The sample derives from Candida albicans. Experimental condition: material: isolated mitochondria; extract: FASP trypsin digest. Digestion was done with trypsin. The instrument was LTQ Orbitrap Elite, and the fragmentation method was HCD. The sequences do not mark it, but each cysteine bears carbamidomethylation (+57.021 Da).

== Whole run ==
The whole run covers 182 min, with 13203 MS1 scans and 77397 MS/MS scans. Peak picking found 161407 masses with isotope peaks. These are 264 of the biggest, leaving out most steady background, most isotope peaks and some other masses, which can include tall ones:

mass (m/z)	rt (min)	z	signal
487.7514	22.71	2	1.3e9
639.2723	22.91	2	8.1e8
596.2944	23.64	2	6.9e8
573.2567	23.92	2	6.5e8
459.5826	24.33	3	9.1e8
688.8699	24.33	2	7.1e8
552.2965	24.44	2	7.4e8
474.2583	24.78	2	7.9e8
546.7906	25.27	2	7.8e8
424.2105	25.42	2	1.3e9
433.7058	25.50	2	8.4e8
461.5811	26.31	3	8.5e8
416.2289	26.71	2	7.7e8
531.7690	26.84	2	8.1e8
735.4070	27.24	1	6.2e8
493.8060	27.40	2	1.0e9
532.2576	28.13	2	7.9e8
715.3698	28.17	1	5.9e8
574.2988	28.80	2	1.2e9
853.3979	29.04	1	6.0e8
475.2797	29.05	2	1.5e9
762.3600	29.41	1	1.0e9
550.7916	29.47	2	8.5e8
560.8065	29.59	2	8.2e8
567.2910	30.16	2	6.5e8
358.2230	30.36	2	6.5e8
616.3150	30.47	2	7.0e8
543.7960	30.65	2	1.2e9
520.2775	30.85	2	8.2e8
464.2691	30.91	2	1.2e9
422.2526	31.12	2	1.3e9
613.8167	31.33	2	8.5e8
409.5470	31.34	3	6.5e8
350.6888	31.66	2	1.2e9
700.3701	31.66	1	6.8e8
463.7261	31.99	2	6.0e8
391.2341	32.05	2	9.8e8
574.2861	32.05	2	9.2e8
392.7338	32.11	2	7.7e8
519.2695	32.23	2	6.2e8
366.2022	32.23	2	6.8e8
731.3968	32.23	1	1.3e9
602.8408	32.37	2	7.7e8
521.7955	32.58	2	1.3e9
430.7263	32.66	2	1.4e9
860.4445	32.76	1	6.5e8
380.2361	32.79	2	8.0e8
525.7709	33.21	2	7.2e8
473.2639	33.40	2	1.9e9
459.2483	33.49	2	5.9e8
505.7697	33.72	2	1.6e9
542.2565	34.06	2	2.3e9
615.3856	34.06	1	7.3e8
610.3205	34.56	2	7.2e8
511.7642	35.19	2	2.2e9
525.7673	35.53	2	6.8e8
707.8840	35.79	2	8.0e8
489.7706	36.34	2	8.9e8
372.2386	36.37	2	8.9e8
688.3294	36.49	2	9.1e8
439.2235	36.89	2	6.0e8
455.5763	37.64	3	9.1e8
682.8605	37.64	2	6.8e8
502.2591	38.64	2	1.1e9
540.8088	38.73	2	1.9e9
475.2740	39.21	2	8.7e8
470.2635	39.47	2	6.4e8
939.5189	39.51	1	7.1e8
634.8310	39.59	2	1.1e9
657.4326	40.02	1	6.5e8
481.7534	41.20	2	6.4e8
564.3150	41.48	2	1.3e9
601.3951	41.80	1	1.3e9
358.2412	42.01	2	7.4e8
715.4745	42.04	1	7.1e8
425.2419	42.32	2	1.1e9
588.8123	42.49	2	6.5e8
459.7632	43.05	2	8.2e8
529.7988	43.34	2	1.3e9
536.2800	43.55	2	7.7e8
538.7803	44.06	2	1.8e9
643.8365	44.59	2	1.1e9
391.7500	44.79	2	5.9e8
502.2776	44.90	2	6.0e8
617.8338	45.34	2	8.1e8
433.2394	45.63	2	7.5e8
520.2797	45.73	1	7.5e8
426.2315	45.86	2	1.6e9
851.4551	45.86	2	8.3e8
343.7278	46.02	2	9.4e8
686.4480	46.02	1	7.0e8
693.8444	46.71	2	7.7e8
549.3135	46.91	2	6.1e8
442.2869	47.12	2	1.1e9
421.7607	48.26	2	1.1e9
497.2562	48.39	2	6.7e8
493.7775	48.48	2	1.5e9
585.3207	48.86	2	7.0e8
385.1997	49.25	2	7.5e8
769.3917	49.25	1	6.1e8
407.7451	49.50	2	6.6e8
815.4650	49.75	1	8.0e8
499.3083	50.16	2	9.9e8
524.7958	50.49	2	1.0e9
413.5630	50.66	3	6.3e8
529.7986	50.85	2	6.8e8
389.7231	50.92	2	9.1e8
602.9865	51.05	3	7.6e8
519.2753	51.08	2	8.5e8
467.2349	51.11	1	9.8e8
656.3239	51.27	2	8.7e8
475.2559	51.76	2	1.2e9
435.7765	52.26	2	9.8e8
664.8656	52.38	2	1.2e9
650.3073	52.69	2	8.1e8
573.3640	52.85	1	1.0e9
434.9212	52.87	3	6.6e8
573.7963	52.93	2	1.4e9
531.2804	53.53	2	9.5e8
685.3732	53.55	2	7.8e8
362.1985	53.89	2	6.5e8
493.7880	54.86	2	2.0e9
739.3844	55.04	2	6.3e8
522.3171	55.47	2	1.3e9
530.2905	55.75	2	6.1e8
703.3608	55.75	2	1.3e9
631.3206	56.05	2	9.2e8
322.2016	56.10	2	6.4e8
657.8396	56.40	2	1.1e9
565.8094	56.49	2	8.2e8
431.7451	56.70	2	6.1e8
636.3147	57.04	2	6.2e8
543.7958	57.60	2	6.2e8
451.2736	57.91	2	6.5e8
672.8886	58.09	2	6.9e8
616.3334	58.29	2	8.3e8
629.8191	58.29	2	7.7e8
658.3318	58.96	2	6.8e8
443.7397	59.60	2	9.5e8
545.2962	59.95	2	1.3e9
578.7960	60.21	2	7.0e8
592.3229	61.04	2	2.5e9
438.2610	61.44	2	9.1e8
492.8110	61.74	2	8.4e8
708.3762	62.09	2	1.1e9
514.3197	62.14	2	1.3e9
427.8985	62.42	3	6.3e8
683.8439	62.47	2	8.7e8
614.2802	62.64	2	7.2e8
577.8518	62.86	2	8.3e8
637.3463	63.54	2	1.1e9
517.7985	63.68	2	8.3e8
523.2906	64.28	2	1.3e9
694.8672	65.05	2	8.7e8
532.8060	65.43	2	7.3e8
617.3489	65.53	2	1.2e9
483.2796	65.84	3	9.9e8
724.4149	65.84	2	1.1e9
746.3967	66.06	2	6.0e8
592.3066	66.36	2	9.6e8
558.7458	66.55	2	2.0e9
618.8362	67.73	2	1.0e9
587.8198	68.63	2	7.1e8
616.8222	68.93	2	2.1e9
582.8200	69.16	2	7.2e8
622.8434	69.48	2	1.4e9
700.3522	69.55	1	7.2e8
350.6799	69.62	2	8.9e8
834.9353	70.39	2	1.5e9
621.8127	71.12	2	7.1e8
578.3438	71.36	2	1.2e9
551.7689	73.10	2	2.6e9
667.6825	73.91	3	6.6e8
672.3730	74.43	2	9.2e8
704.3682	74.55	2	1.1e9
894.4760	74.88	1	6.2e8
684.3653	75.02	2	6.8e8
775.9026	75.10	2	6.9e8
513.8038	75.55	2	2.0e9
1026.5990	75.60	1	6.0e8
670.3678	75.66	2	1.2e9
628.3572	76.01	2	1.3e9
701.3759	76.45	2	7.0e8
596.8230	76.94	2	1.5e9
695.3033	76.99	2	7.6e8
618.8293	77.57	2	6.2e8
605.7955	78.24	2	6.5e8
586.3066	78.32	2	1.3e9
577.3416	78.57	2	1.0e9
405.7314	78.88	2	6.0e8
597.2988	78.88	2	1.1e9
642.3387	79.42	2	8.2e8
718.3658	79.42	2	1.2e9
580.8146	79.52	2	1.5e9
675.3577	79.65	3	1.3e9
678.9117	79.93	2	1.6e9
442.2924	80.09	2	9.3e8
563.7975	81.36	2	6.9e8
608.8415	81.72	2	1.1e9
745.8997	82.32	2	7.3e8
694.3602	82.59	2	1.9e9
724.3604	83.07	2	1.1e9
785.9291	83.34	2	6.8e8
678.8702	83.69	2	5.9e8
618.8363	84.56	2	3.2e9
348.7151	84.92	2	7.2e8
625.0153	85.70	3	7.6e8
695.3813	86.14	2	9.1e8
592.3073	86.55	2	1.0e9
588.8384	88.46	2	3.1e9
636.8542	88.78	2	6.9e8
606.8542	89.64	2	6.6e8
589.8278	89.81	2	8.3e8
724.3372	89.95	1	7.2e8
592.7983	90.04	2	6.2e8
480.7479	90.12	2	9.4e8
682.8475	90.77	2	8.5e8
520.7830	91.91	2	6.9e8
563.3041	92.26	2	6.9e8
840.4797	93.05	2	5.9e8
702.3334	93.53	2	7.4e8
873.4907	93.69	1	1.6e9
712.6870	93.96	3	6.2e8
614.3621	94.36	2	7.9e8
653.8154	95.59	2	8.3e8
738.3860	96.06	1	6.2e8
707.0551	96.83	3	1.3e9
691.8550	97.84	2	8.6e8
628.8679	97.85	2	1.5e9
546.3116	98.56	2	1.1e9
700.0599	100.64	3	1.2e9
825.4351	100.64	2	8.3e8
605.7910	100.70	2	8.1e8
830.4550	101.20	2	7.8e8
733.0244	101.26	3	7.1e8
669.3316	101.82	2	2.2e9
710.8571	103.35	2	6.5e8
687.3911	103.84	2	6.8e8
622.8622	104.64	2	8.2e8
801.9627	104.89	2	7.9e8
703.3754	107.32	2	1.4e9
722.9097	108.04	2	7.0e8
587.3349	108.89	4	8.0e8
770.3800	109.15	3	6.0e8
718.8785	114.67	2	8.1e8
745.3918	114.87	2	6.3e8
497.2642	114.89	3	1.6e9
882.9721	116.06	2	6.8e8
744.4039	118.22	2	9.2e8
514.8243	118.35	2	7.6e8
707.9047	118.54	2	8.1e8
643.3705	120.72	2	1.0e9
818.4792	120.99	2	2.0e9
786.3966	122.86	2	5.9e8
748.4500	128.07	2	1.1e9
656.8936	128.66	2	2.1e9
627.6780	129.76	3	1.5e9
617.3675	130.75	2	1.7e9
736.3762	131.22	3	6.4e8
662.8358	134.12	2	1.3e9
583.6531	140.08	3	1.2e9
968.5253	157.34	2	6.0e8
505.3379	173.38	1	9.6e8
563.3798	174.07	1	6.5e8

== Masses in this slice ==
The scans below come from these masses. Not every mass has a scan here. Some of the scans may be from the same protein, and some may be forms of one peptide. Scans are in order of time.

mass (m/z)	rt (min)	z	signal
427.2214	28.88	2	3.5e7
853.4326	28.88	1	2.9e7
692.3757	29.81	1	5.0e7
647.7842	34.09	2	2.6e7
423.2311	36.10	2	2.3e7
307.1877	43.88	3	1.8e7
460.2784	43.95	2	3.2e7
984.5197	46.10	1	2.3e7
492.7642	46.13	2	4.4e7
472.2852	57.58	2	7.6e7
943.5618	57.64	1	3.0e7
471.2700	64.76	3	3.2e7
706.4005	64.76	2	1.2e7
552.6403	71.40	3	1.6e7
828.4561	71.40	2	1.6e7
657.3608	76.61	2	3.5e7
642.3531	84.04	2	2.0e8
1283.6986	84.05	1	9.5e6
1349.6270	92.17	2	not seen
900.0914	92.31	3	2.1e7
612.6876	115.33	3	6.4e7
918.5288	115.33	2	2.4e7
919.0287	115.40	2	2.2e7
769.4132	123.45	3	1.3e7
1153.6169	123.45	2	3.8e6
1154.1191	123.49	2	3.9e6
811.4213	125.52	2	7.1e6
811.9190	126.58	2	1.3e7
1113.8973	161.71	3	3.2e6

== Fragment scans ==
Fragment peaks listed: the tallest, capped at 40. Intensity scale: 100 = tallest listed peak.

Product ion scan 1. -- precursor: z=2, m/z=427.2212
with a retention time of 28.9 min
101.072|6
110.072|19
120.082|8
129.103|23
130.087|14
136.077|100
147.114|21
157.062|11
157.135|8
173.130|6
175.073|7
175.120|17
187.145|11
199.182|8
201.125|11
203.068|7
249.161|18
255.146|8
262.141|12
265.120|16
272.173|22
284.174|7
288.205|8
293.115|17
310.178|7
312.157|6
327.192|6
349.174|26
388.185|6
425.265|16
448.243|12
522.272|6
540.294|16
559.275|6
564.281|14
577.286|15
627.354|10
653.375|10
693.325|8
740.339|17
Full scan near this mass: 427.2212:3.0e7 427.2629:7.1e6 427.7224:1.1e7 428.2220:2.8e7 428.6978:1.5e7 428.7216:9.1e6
Explained peaks:
y1 +K 147.114
y2 +D 262.141
y3 +S 349.174
y4 +V 448.243
y5 +E 577.286
y1-H2O 129.103
y1-NH3 130.087
y5-H2O 559.275
b3-H2O 388.185
a2 249.161
internal SD-CO 175.073
internal SD 203.068
internal YE-CO 265.120
internal YE 293.115
Y immonium 136.077
Best match: IYEVSDK
Confidence: very high, 99%
From: Mitochondrial 54S ribosomal protein MRPL50 (CAALFM_C207030CA, A0A1D8PHU0)

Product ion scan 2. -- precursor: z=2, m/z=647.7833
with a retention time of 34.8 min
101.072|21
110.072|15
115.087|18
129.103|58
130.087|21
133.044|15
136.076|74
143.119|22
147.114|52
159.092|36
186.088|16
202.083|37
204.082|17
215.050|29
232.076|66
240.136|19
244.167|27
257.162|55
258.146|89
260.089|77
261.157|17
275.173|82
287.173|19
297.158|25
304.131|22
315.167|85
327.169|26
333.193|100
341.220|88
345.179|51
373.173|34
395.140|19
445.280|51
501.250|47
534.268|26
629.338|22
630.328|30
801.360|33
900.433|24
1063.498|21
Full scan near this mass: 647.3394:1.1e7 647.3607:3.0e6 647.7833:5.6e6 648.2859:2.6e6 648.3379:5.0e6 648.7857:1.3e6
Explained peaks:
y1 +K 147.114
y2 +P 244.167
y3 +P 341.220
y4 +C 501.250
y7 +NAD 801.360
y8 +V 900.433
y9 +Y 1063.498
b2 +AC 232.076
b3 +Y 395.140
y1-H2O 129.103
y1-NH3 130.087
a2 204.082
C(cam) immonium 133.044
Y immonium 136.076
Best match: ACYVNADCPPK
Confidence: very high, 99%
From: Mitochondrial 54S ribosomal protein MRPL50 (CAALFM_C207030CA, A0A1D8PHU0)

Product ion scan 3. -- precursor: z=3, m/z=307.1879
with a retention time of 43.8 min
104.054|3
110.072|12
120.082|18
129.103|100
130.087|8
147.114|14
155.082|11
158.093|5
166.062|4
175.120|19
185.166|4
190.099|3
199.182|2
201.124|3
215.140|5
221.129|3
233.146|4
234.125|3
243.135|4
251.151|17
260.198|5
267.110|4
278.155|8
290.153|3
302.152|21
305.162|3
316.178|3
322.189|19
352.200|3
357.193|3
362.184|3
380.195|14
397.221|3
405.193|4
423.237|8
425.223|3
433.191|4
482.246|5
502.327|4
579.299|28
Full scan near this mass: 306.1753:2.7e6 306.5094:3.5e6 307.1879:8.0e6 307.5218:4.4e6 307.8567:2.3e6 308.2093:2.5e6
Explained peaks:
y1 +K 147.114
y2 +M 278.155
y3 +F 425.223
y4 +G 482.246
y5 +P 579.299
y5^2+ 290.153
y1-H2O 129.103
y1-NH3 130.087
a2 185.166
internal PGF 302.152
internal PGFM 433.191
M immonium 104.054
F immonium 120.082
Best match: LVKPGFMK
Confidence: very high, 99%
From: Mitochondrial 54S ribosomal protein MRPL50 (CAALFM_C207030CA, A0A1D8PHU0)

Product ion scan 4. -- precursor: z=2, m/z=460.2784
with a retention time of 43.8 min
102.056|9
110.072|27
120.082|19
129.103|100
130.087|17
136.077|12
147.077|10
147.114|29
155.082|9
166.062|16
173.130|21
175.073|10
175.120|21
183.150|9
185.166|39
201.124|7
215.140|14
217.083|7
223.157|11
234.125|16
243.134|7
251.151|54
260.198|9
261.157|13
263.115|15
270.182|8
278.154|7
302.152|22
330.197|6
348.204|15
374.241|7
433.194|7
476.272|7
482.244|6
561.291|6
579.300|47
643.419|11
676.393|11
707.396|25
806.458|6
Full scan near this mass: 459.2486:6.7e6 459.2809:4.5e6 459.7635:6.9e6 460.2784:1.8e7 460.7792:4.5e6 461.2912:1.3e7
The same neutral mass as scan 3, at another charge and at about the same time. Shared peaks include scan 3's y1, y2, y4 and y5.
Explained peaks:
y1 +K 147.114
y2 +M 278.154
y4 +GF 482.244
y5 +P 579.300
y6 +K 707.396
y7 +V 806.458
y1-H2O 129.103
y1-NH3 130.087
a2 185.166
internal PGF 302.152
internal PGFM 433.194
F immonium 120.082
Best match: LVKPGFMK
Confidence: very high, 99%
From: Mitochondrial 54S ribosomal protein MRPL50 (CAALFM_C207030CA, A0A1D8PHU0)

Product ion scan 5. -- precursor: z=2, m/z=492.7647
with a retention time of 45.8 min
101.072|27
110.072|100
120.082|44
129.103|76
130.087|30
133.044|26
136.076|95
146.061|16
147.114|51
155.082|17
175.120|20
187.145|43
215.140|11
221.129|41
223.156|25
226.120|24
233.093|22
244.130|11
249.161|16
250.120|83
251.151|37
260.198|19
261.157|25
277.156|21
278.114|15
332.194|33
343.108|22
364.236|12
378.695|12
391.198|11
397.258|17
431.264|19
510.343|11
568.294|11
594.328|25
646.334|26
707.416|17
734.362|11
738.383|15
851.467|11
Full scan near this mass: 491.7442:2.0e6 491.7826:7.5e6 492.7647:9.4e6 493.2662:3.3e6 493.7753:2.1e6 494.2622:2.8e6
Explained peaks:
y1 +K 147.114
y2 +N 261.157
y3 +A 332.194
y4 +V 431.264
y5 +Y 594.328
y6 +L 707.416
b2 +NY 278.114
b3 +L 391.198
y1-H2O 129.103
y1-NH3 130.087
y2-NH3 244.130
a2 250.120
Y immonium 136.076
Best match: NYLYVANK
Confidence: very high, 99%
From: Mitochondrial 54S ribosomal protein MRPL50 (CAALFM_C207030CA, A0A1D8PHU0)

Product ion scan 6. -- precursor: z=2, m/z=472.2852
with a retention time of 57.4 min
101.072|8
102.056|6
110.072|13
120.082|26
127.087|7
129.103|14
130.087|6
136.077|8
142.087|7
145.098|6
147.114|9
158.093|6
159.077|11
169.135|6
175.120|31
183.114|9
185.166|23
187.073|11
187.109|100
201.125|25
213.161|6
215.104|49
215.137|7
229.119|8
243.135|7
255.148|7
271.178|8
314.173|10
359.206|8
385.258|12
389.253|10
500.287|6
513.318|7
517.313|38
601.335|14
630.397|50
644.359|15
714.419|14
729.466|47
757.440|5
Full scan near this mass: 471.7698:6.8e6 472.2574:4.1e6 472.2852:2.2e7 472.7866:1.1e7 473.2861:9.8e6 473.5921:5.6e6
Explained peaks:
y1 +R 175.120
y3 +TI 389.253
y4 +Q 517.313
y5 +I 630.397
y6 +V 729.466
b2 +DV 215.104
b3 +V 314.173
y1-NH3 158.093
y2-NH3 271.178
y4-NH3 500.287
a2 187.109
internal VI-CO 185.166
internal VI 213.161
Q immonium 101.072
Best match: DVVIQTIR
Confidence: high, 95%
From: Mitochondrial 54S ribosomal protein MRPL50 (CAALFM_C207030CA, A0A1D8PHU0)

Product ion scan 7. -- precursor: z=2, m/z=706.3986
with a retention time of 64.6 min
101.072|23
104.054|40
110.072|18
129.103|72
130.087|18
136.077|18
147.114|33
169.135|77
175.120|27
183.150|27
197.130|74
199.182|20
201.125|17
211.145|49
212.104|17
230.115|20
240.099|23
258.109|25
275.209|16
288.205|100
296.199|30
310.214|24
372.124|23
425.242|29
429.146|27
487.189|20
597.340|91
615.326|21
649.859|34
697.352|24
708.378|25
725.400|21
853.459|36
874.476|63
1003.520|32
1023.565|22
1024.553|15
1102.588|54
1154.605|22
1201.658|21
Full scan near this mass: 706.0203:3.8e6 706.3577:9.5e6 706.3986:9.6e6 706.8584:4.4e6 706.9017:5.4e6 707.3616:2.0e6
Explained peaks:
y1 +K 147.114
y2 +K 275.209
y7 874.476
y8 +E 1003.520
y9 +V 1102.588
y10 +V 1201.658
y11^2+ +P 649.859
b2 +IP 211.145
b3 +V 310.214
y1-H2O 129.103
y1-NH3 130.087
a2 183.150
internal PVV 296.199
internal PVVE 425.242
internal EPEM 487.189
M immonium 104.054
Best match: IPVVEPEMEIKK
Confidence: very high, 99%
From: Mitochondrial 54S ribosomal protein MRPL50 (CAALFM_C207030CA, A0A1D8PHU0)
Likely interfering peptide: QEMGIQQPPDLR/2 at m/z 706.36, with y1 175.120, b2 258.109, y2 288.205, y5 597.340, y6 725.400, y7 853.459, y9 1023.565, y10 1154.605

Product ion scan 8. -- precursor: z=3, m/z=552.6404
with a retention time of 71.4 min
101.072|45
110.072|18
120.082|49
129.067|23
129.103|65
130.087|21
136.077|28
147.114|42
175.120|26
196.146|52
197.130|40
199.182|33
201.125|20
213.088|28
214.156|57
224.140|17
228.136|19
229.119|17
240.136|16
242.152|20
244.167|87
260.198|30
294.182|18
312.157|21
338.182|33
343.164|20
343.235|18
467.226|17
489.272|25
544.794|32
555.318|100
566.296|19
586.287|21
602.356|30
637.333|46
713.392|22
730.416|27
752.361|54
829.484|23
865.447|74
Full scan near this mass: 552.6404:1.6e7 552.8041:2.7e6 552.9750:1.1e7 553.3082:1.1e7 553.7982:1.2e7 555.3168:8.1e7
Explained peaks:
y1 +K 147.114
y2 +L 260.198
y4 +ND 489.272
y5 +I 602.356
y6 +Q 730.416
y7 +V 829.484
b5 586.287
y1-H2O 129.103
y1-NH3 130.087
y6-NH3 713.392
Q immonium 101.072
Best match: VDKQDLQVQINDLK
Confidence: very high, 99%
From: Mitochondrial 54S ribosomal protein MRPL50 (CAALFM_C207030CA, A0A1D8PHU0)

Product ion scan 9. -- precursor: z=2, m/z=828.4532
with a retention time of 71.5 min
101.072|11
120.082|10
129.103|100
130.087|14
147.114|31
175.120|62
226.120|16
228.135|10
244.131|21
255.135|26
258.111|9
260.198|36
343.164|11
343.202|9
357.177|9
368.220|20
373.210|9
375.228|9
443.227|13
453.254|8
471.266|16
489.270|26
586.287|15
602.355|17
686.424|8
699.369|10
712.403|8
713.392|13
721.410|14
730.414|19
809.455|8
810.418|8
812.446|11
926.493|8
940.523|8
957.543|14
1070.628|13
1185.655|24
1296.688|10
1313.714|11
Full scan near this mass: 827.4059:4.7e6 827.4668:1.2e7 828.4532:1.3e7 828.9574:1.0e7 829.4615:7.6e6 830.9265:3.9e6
Same neutral mass as scan 8, at another charge and at about the same time. Shared peaks include scan 8's b5, y1, y2, y4, y5 and y6.
Explained peaks:
y1 +K 147.114
y2 +L 260.198
y3 +D 375.228
y4 +N 489.270
y5 +I 602.355
y6 +Q 730.414
y8 +QV 957.543
y9 +L 1070.628
y10 +D 1185.655
y11 +Q 1313.714
y12^2+ +K 721.410
b3 +VDK 343.202
b5 +QD 586.287
b6 +L 699.369
b8 +QV 926.493
y1-H2O 129.103
y1-NH3 130.087
y6-H2O 712.403
y6-NH3 713.392
y8-NH3 940.523
y11-NH3 1296.688
b4-H2O 453.254
internal QV 228.135
internal DK 244.131
internal IND 343.164
internal QDL 357.177
Q immonium 101.072
Best match: VDKQDLQVQINDLK
Confidence: very high, 99%
From: Mitochondrial 54S ribosomal protein MRPL50 (CAALFM_C207030CA, A0A1D8PHU0)

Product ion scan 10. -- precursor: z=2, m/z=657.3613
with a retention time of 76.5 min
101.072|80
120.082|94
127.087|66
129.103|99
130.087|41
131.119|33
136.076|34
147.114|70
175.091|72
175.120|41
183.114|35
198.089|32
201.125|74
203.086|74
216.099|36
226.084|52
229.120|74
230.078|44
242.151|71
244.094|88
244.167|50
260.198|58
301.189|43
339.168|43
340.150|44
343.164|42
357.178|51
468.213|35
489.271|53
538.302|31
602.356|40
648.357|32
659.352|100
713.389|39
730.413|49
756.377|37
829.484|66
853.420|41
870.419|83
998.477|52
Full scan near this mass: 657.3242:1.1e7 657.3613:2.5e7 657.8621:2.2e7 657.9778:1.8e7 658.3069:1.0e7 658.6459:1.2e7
Against scan 9, the neutral mass is about 342.18 Da lighter. The peaks in common include that scan's y1, y2, y4, y5 and y6. Shifted by that mass: scan 9's b6 to 357.178 (b3 here).
Explained peaks:
y1 +K 147.114
y2 +L 260.198
y4 +ND 489.271
y5 +I 602.356
y6 +Q 730.413
y7 +V 829.484
b2 +QD 244.094
b3 +L 357.178
y1-H2O 129.103
y1-NH3 130.087
y6-NH3 713.389
b2-H2O 226.084
b3-H2O 339.168
b3-NH3 340.150
b4-NH3 468.213
a1 101.072
a2 216.099
precursor-H2O^2+ 648.357
internal IND 343.164
Best match: QDLQVQINDLK
Confidence: very high, 99%
From: Mitochondrial 54S ribosomal protein MRPL50 (CAALFM_C207030CA, A0A1D8PHU0)
Likely interfering peptide: AMLQNSMSLYR/2 at m/z 657.32, with y1 175.120, b2 203.086, y4 538.302, y6 756.377, y7 870.419, y8 998.477

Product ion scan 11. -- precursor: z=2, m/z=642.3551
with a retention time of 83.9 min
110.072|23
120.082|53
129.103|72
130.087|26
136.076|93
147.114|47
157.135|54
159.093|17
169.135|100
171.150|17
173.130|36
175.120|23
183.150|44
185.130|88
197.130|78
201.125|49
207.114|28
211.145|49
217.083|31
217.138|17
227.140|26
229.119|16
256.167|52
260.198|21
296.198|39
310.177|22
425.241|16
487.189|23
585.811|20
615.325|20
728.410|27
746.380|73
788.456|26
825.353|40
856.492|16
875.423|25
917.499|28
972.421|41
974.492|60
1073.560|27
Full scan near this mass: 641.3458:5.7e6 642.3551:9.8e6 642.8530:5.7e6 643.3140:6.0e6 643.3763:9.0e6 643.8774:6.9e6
Against scan 7, this peptide measures about 128.09 Da lighter. The peaks in common include scan 7's b2 and y1. Shifted by that mass, divided by the ion's charge: that scan's y7 to 746.380 (y6 here), y8 to 875.423 (y7 here), y9 to 974.492 (y8 here), y10 to 1073.560 (y9 here), y11^2+ to 585.811 (y10^2+ here).
Explained peaks:
y1 +K 147.114
y2 +I 260.198
y6 746.380
y7 +E 875.423
y8 +V 974.492
y9 +V 1073.560
y10^2+ +P 585.811
b2 +IP 211.145
y1-H2O 129.103
y1-NH3 130.087
a2 183.150
internal PVV 296.198
internal PVVE 425.241
internal EPEM 487.189
Best match: IPVVEPEMEIK
Confidence: very high, 99%
From: Mitochondrial 54S ribosomal protein MRPL50 (CAALFM_C207030CA, A0A1D8PHU0)

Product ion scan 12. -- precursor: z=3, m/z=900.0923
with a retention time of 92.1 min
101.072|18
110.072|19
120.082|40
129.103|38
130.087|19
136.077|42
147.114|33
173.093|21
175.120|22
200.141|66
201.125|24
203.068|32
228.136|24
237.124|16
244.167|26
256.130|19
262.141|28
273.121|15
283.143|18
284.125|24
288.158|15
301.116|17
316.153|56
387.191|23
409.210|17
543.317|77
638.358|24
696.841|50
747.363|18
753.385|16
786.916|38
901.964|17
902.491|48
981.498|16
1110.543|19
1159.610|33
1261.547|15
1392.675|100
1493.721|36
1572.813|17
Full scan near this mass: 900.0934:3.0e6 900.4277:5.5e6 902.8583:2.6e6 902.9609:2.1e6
Explained peaks:
y1 +K 147.114
y2 +D 262.141
y3 +F 409.210
y5 +TK 638.358
y6 +D 753.385
y8 +LD 981.498
y9 +E 1110.543
y12 +PGQ 1392.675
y12^2+ 696.841
y13 +T 1493.721
y13^2+ 747.363
b2 +SD 203.068
b3 +I 316.153
b4 +A 387.191
y1-H2O 129.103
y1-NH3 130.087
a3 288.158
internal VT 201.125
internal TPG 256.130
internal ANS 273.121
internal PGQ 283.143
internal GEN 301.116
Q immonium 101.072
F immonium 120.082
Best match: SDIANSAGENFVTPGQELDDTKFDK
Confidence: very high, 99%
From: Mitochondrial 54S ribosomal protein MRPL50 (CAALFM_C207030CA, A0A1D8PHU0)

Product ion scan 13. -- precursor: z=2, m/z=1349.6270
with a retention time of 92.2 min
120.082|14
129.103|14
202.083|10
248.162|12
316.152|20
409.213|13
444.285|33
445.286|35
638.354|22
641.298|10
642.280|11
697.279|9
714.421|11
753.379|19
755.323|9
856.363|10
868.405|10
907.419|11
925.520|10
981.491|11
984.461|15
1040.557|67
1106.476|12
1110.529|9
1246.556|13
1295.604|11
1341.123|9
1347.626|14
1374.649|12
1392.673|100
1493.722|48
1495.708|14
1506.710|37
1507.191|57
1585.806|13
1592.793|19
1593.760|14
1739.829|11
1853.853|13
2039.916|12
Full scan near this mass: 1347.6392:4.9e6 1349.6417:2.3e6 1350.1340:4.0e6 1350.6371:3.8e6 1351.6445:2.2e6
Same neutral mass as scan 12, in a different charge state and at about the same time. Shared peaks include that scan's b3, y3, y5, y6, y8, y9, y12 and y13.
Explained peaks:
y3 +FDK 409.213
y5 +TK 638.354
y6 +D 753.379
y7 +D 868.405
y8 +L 981.491
y9 +E 1110.529
y11 +GQ 1295.604
y12 +P 1392.673
y13 +T 1493.722
y14 +V 1592.793
y15 +F 1739.829
y18 +GEN 2039.916
b3 +SDI 316.152
b11 1106.476
y1-H2O 129.103
y12-H2O 1374.649
b7-H2O 641.298
b7-NH3 642.280
precursor-NH3^2+ 1341.123
internal NS 202.083
F immonium 120.082
Best match: SDIANSAGENFVTPGQELDDTKFDK
Confidence: high, 90%
From: Mitochondrial 54S ribosomal protein MRPL50 (CAALFM_C207030CA, A0A1D8PHU0)

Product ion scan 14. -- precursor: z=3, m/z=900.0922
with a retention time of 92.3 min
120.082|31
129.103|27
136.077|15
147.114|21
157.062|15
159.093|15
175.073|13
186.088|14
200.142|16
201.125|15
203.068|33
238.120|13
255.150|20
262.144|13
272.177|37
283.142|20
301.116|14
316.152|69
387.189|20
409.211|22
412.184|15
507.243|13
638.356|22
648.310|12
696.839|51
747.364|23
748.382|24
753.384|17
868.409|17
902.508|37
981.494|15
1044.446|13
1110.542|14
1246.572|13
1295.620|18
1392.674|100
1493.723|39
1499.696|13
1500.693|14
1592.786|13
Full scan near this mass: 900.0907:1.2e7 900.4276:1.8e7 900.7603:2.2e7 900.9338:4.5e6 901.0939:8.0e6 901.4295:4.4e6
The same precursor as scan 12 and at about the same time. The peaks in common include scan 12's y5, y6, y8, y9, y12, y12^2+, y13 and y13^2+.
Explained peaks:
y1 +K 147.114
y2 +D 262.144
y3 +F 409.211
y5 +TK 638.356
y6 +D 753.384
y7 +D 868.409
y8 +L 981.494
y9 +E 1110.542
y11 +GQ 1295.620
y11^2+ 648.310
y12 +P 1392.674
y12^2+ 696.839
y13 +T 1493.723
y13^2+ 747.364
y14 +V 1592.786
b2 +SD 203.068
b3 +I 316.152
b4 +A 387.189
y1-H2O 129.103
a2 175.073
internal AN 186.088
internal VT 201.125
internal PGQ 283.142
internal GEN 301.116
internal PGQE 412.184
F immonium 120.082
Best match: SDIANSAGENFVTPGQELDDTKFDK
Confidence: very high, 99%
From: Mitochondrial 54S ribosomal protein MRPL50 (CAALFM_C207030CA, A0A1D8PHU0)

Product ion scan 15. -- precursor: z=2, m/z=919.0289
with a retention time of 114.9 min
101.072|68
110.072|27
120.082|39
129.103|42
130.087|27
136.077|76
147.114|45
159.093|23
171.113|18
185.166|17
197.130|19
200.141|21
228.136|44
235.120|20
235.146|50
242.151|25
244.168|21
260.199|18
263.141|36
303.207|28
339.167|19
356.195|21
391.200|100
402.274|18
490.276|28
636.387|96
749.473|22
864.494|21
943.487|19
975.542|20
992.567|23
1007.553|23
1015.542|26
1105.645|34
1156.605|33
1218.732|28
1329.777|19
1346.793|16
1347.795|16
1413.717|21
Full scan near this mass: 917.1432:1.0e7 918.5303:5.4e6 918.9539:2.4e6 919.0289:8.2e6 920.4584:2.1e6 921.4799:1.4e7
Explained peaks:
y1 +K 147.114
y3 +GV 303.207
y4 +V 402.274
y6 +PH 636.387
y7 +I 749.473
y8 +D 864.494
y9 +Q 992.567
y10 +L 1105.645
y11 +L 1218.732
y12 +Q 1346.793
b2 +YV 263.141
b3 +Q 391.200
b4 +V 490.276
y1-H2O 129.103
y1-NH3 130.087
y9-NH3 975.542
a2 235.146
internal VQ-CO 200.141
internal VQ 228.136
internal PH 235.120
internal QL 242.151
internal QVQ 356.195
Q immonium 101.072
H immonium 110.072
Y immonium 136.077
y12 isotope 1347.795
Best match: YVQVQLLQDIPHVGVK via the M+1 peak
Confidence: very high, 99%
From: Mitochondrial 54S ribosomal protein MRPL50 (CAALFM_C207030CA, A0A1D8PHU0)

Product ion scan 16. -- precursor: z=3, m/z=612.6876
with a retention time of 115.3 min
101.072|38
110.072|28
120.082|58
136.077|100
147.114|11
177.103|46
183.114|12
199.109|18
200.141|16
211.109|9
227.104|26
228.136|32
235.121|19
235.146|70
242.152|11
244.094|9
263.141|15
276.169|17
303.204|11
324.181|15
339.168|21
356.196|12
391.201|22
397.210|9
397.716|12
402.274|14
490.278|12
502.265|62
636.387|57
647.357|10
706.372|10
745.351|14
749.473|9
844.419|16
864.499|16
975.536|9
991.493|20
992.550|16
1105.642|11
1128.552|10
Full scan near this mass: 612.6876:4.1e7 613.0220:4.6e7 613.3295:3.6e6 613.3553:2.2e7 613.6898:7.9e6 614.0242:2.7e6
Explained peaks:
y1 +K 147.114
y3 +GV 303.204
y4 +V 402.274
y6 +PH 636.387
y7 +I 749.473
y8 +D 864.499
y9 +Q 992.550
y10 +L 1105.642
b2 +YV 263.141
b3 +Q 391.201
y9-NH3 975.536
a2 235.146
internal VQ-CO 200.141
internal VQ 228.136
internal PH 235.121
internal QL 242.152
internal QD 244.094
internal QVQ 356.196
internal PHVGV 490.278
Q immonium 101.072
H immonium 110.072
Y immonium 136.077
Best match: YVQVQLLQDIPHVGVK
Confidence: very high, 99%
From: Mitochondrial 54S ribosomal protein MRPL50 (CAALFM_C207030CA, A0A1D8PHU0)

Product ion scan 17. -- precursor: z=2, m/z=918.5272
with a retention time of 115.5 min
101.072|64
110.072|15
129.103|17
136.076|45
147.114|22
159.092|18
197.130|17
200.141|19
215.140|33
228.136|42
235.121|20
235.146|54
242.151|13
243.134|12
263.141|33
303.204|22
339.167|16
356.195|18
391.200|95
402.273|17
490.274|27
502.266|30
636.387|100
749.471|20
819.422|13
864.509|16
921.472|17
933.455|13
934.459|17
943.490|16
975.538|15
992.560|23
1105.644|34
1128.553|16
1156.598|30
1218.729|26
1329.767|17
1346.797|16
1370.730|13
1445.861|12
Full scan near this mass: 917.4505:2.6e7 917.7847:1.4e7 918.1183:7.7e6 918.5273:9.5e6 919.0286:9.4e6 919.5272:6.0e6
Same neutral mass as scan 16, at another charge and at about the same time. The peaks in common include that scan's b3, y1, y3, y4, y6, y7, y9 and y10.
Explained peaks:
y1 +K 147.114
y3 +GV 303.204
y4 +V 402.273
y6 +PH 636.387
y7 +I 749.471
y9 +QD 992.560
y10 +L 1105.644
y11 +L 1218.729
y12 +Q 1346.797
y13 +V 1445.861
b2 +YV 263.141
b3 +Q 391.200
b4 +V 490.274
y1-H2O 129.103
y9-NH3 975.538
y12-NH3 1329.767
a2 235.146
internal VQ-CO 200.141
internal VQ 228.136
internal PH 235.121
internal QL 242.151
internal QVQ 356.195
Q immonium 101.072
H immonium 110.072
Y immonium 136.076
Best match: YVQVQLLQDIPHVGVK
Confidence: very high, 99%
From: Mitochondrial 54S ribosomal protein MRPL50 (CAALFM_C207030CA, A0A1D8PHU0)

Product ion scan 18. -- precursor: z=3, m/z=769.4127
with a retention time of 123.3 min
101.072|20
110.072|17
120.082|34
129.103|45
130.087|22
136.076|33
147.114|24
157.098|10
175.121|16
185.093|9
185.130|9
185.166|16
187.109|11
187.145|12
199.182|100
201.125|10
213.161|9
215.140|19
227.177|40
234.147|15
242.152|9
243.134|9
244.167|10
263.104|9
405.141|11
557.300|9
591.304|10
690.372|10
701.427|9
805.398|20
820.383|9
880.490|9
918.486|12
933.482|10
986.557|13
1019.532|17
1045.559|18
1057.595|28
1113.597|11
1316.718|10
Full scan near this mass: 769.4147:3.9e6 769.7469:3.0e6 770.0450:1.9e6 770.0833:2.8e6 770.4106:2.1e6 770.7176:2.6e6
Explained peaks:
y1 +K 147.114
y2 +S 234.147
y5 +EEV 591.304
y6 +V 690.372
y7 +D 805.398
y8 +L 918.486
y9 +T 1019.532
b2 +LI 227.177
b6 557.300
y1-H2O 129.103
y1-NH3 130.087
a2 199.182
internal VL-CO 185.166
internal VS 187.109
internal TL-CO 187.145
internal IS 201.125
internal VL 213.161
internal TL 215.140
internal LQ 242.152
internal DF 263.104
Q immonium 101.072
F immonium 120.082
Best match: LISADGKDFVLQTLDVEEVSK
Confidence: high, 90%
From: Mitochondrial 54S ribosomal protein MRPL50 (CAALFM_C207030CA, A0A1D8PHU0)

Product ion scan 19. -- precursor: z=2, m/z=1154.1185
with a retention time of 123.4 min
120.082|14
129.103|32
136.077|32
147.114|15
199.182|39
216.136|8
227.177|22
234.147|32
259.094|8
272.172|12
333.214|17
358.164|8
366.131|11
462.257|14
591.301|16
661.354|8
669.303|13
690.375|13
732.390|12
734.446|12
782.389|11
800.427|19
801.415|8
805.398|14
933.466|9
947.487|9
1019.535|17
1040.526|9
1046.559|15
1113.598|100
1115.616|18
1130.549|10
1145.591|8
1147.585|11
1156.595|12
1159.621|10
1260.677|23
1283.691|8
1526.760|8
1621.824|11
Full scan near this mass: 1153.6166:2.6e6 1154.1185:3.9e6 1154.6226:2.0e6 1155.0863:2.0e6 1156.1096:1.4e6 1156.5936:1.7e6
Explained peaks:
y1 +K 147.114
y2 +S 234.147
y3 +V 333.214
y4 +E 462.257
y5 +E 591.301
y6 +V 690.375
y7 +D 805.398
y9 +TL 1019.535
y10 +Q 1147.585
y11 +L 1260.677
y14 +DFV 1621.824
y19^2+ 1040.526
b2 +LI 227.177
b8 800.427
b9 +F 947.487
b10 +V 1046.559
y1-H2O 129.103
y2-H2O 216.136
y10-NH3 1130.549
a2 199.182
internal EE 259.094
internal VEE 358.164
F immonium 120.082
Best match: LISADGKDFVLQTLDVEEVSK via the M+1 peak
Confidence: very high, 99%
From: Mitochondrial 54S ribosomal protein MRPL50 (CAALFM_C207030CA, A0A1D8PHU0)

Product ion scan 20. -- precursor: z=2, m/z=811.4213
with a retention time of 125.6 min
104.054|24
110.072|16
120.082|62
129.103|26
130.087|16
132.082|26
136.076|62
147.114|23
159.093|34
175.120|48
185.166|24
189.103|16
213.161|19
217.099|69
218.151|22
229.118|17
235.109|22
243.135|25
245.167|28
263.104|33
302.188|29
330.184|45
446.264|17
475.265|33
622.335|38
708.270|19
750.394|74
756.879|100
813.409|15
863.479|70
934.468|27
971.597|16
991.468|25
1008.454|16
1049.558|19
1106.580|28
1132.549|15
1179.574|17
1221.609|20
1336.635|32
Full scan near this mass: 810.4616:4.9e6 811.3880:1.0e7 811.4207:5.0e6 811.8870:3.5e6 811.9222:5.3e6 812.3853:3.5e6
Explained peaks:
y1 +K 147.114
b2 +DF 263.104
b4 +VL 475.265
y1-H2O 129.103
y1-NH3 130.087
y11-NH3^2+ 622.335
a2 235.109
F immonium 120.082
Best match: DFVLQTLDVEEVSK
Confidence: low, 55%
From: Mitochondrial 54S ribosomal protein MRPL50 (CAALFM_C207030CA, A0A1D8PHU0), if the peptide is right

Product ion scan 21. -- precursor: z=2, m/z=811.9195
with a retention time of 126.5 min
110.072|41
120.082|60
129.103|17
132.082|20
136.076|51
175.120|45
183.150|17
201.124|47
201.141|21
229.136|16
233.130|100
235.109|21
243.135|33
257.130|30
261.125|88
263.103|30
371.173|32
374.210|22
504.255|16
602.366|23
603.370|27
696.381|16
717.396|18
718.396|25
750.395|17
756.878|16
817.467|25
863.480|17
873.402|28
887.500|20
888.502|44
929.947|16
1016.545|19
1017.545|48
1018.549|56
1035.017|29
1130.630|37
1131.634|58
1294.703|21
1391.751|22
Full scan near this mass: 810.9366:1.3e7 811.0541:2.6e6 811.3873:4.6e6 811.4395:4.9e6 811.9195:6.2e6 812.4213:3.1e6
Explained peaks: nothing assigned
Best match: no peptide assigned

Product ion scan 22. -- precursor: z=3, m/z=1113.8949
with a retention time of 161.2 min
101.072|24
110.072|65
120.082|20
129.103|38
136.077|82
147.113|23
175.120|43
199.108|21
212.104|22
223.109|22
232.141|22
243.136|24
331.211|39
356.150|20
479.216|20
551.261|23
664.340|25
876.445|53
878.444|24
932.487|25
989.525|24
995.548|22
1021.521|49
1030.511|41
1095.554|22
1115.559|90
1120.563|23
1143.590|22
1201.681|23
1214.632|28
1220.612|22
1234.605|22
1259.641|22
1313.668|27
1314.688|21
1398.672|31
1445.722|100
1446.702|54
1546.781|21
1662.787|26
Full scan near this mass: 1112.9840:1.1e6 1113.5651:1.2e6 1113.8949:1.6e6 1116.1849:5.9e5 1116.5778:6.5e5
Explained peaks:
y1 +R 175.120
y2 +G 232.141
y3 +V 331.211
y8 876.445
y9 +L 989.525
y13 1445.722
y14 +T 1546.781
b10 1030.511
b11 +I 1143.590
b12 +A 1214.632
b21-H2O^2+ 1115.559
internal TP 199.108
internal EI 243.136
internal SYLD 479.216
Y immonium 136.077
Best match: KLTGESLDGEIAVSYLDTPEETLSEITDVGR via the M+2 peak
Confidence: high, 90%
From: Mitochondrial 54S ribosomal protein MRPL50 (CAALFM_C207030CA, A0A1D8PHU0)

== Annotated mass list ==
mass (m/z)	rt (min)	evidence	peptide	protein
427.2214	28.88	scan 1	IYEVSDK	Mitochondrial 54S ribosomal protein MRPL50 (A0A1D8PHU0)
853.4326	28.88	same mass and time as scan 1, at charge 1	IYEVSDK	Mitochondrial 54S ribosomal protein MRPL50 (A0A1D8PHU0)
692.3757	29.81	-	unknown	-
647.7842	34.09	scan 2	ACYVNADCPPK	Mitochondrial 54S ribosomal protein MRPL50 (A0A1D8PHU0)
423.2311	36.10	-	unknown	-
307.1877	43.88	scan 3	LVKPGFMK	Mitochondrial 54S ribosomal protein MRPL50 (A0A1D8PHU0)
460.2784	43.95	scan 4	LVKPGFMK	Mitochondrial 54S ribosomal protein MRPL50 (A0A1D8PHU0)
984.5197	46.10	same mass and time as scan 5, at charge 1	NYLYVANK	Mitochondrial 54S ribosomal protein MRPL50 (A0A1D8PHU0)
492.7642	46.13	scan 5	NYLYVANK	Mitochondrial 54S ribosomal protein MRPL50 (A0A1D8PHU0)
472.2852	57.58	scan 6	DVVIQTIR	Mitochondrial 54S ribosomal protein MRPL50 (A0A1D8PHU0)
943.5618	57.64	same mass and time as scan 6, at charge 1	DVVIQTIR	Mitochondrial 54S ribosomal protein MRPL50 (A0A1D8PHU0)
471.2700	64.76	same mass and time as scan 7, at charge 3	IPVVEPEMEIKK	Mitochondrial 54S ribosomal protein MRPL50 (A0A1D8PHU0)
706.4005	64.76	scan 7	IPVVEPEMEIKK	Mitochondrial 54S ribosomal protein MRPL50 (A0A1D8PHU0)
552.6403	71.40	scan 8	VDKQDLQVQINDLK	Mitochondrial 54S ribosomal protein MRPL50 (A0A1D8PHU0)
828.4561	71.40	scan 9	VDKQDLQVQINDLK	Mitochondrial 54S ribosomal protein MRPL50 (A0A1D8PHU0)
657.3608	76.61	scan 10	QDLQVQINDLK	Mitochondrial 54S ribosomal protein MRPL50 (A0A1D8PHU0)
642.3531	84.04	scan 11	IPVVEPEMEIK	Mitochondrial 54S ribosomal protein MRPL50 (A0A1D8PHU0)
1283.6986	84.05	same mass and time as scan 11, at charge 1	IPVVEPEMEIK	Mitochondrial 54S ribosomal protein MRPL50 (A0A1D8PHU0)
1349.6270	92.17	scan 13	SDIANSAGENFVTPGQELDDTKFDK	Mitochondrial 54S ribosomal protein MRPL50 (A0A1D8PHU0)
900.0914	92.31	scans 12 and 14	SDIANSAGENFVTPGQELDDTKFDK	Mitochondrial 54S ribosomal protein MRPL50 (A0A1D8PHU0)
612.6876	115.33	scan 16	YVQVQLLQDIPHVGVK	Mitochondrial 54S ribosomal protein MRPL50 (A0A1D8PHU0)
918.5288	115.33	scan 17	YVQVQLLQDIPHVGVK	Mitochondrial 54S ribosomal protein MRPL50 (A0A1D8PHU0)
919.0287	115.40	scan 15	YVQVQLLQDIPHVGVK via the M+1 peak	Mitochondrial 54S ribosomal protein MRPL50 (A0A1D8PHU0)
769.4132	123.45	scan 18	LISADGKDFVLQTLDVEEVSK	Mitochondrial 54S ribosomal protein MRPL50 (A0A1D8PHU0)
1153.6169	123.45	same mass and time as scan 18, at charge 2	LISADGKDFVLQTLDVEEVSK	Mitochondrial 54S ribosomal protein MRPL50 (A0A1D8PHU0)
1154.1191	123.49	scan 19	LISADGKDFVLQTLDVEEVSK via the M+1 peak	Mitochondrial 54S ribosomal protein MRPL50 (A0A1D8PHU0)
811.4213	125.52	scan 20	DFVLQTLDVEEVSK (uncertain)	Mitochondrial 54S ribosomal protein MRPL50 (A0A1D8PHU0), if the peptide is right
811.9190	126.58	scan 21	unknown	-
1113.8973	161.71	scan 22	KLTGESLDGEIAVSYLDTPEETLSEITDVGR via the M+2 peak	Mitochondrial 54S ribosomal protein MRPL50 (A0A1D8PHU0)

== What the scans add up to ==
- Scans 1, 2, 3, 4, 5, 6, 7, 8, 9, 10, 11, 12, 13, 14, 15, 16, 17, 18, 19 and 22: 13 peptides of Mitochondrial 54S ribosomal protein MRPL50 (CAALFM_C207030CA, A0A1D8PHU0). These scans cover residues 36-51, 56-94, 146-191, 208-246 and 251-271 of its 271 residues. Scan 20 may belong here too.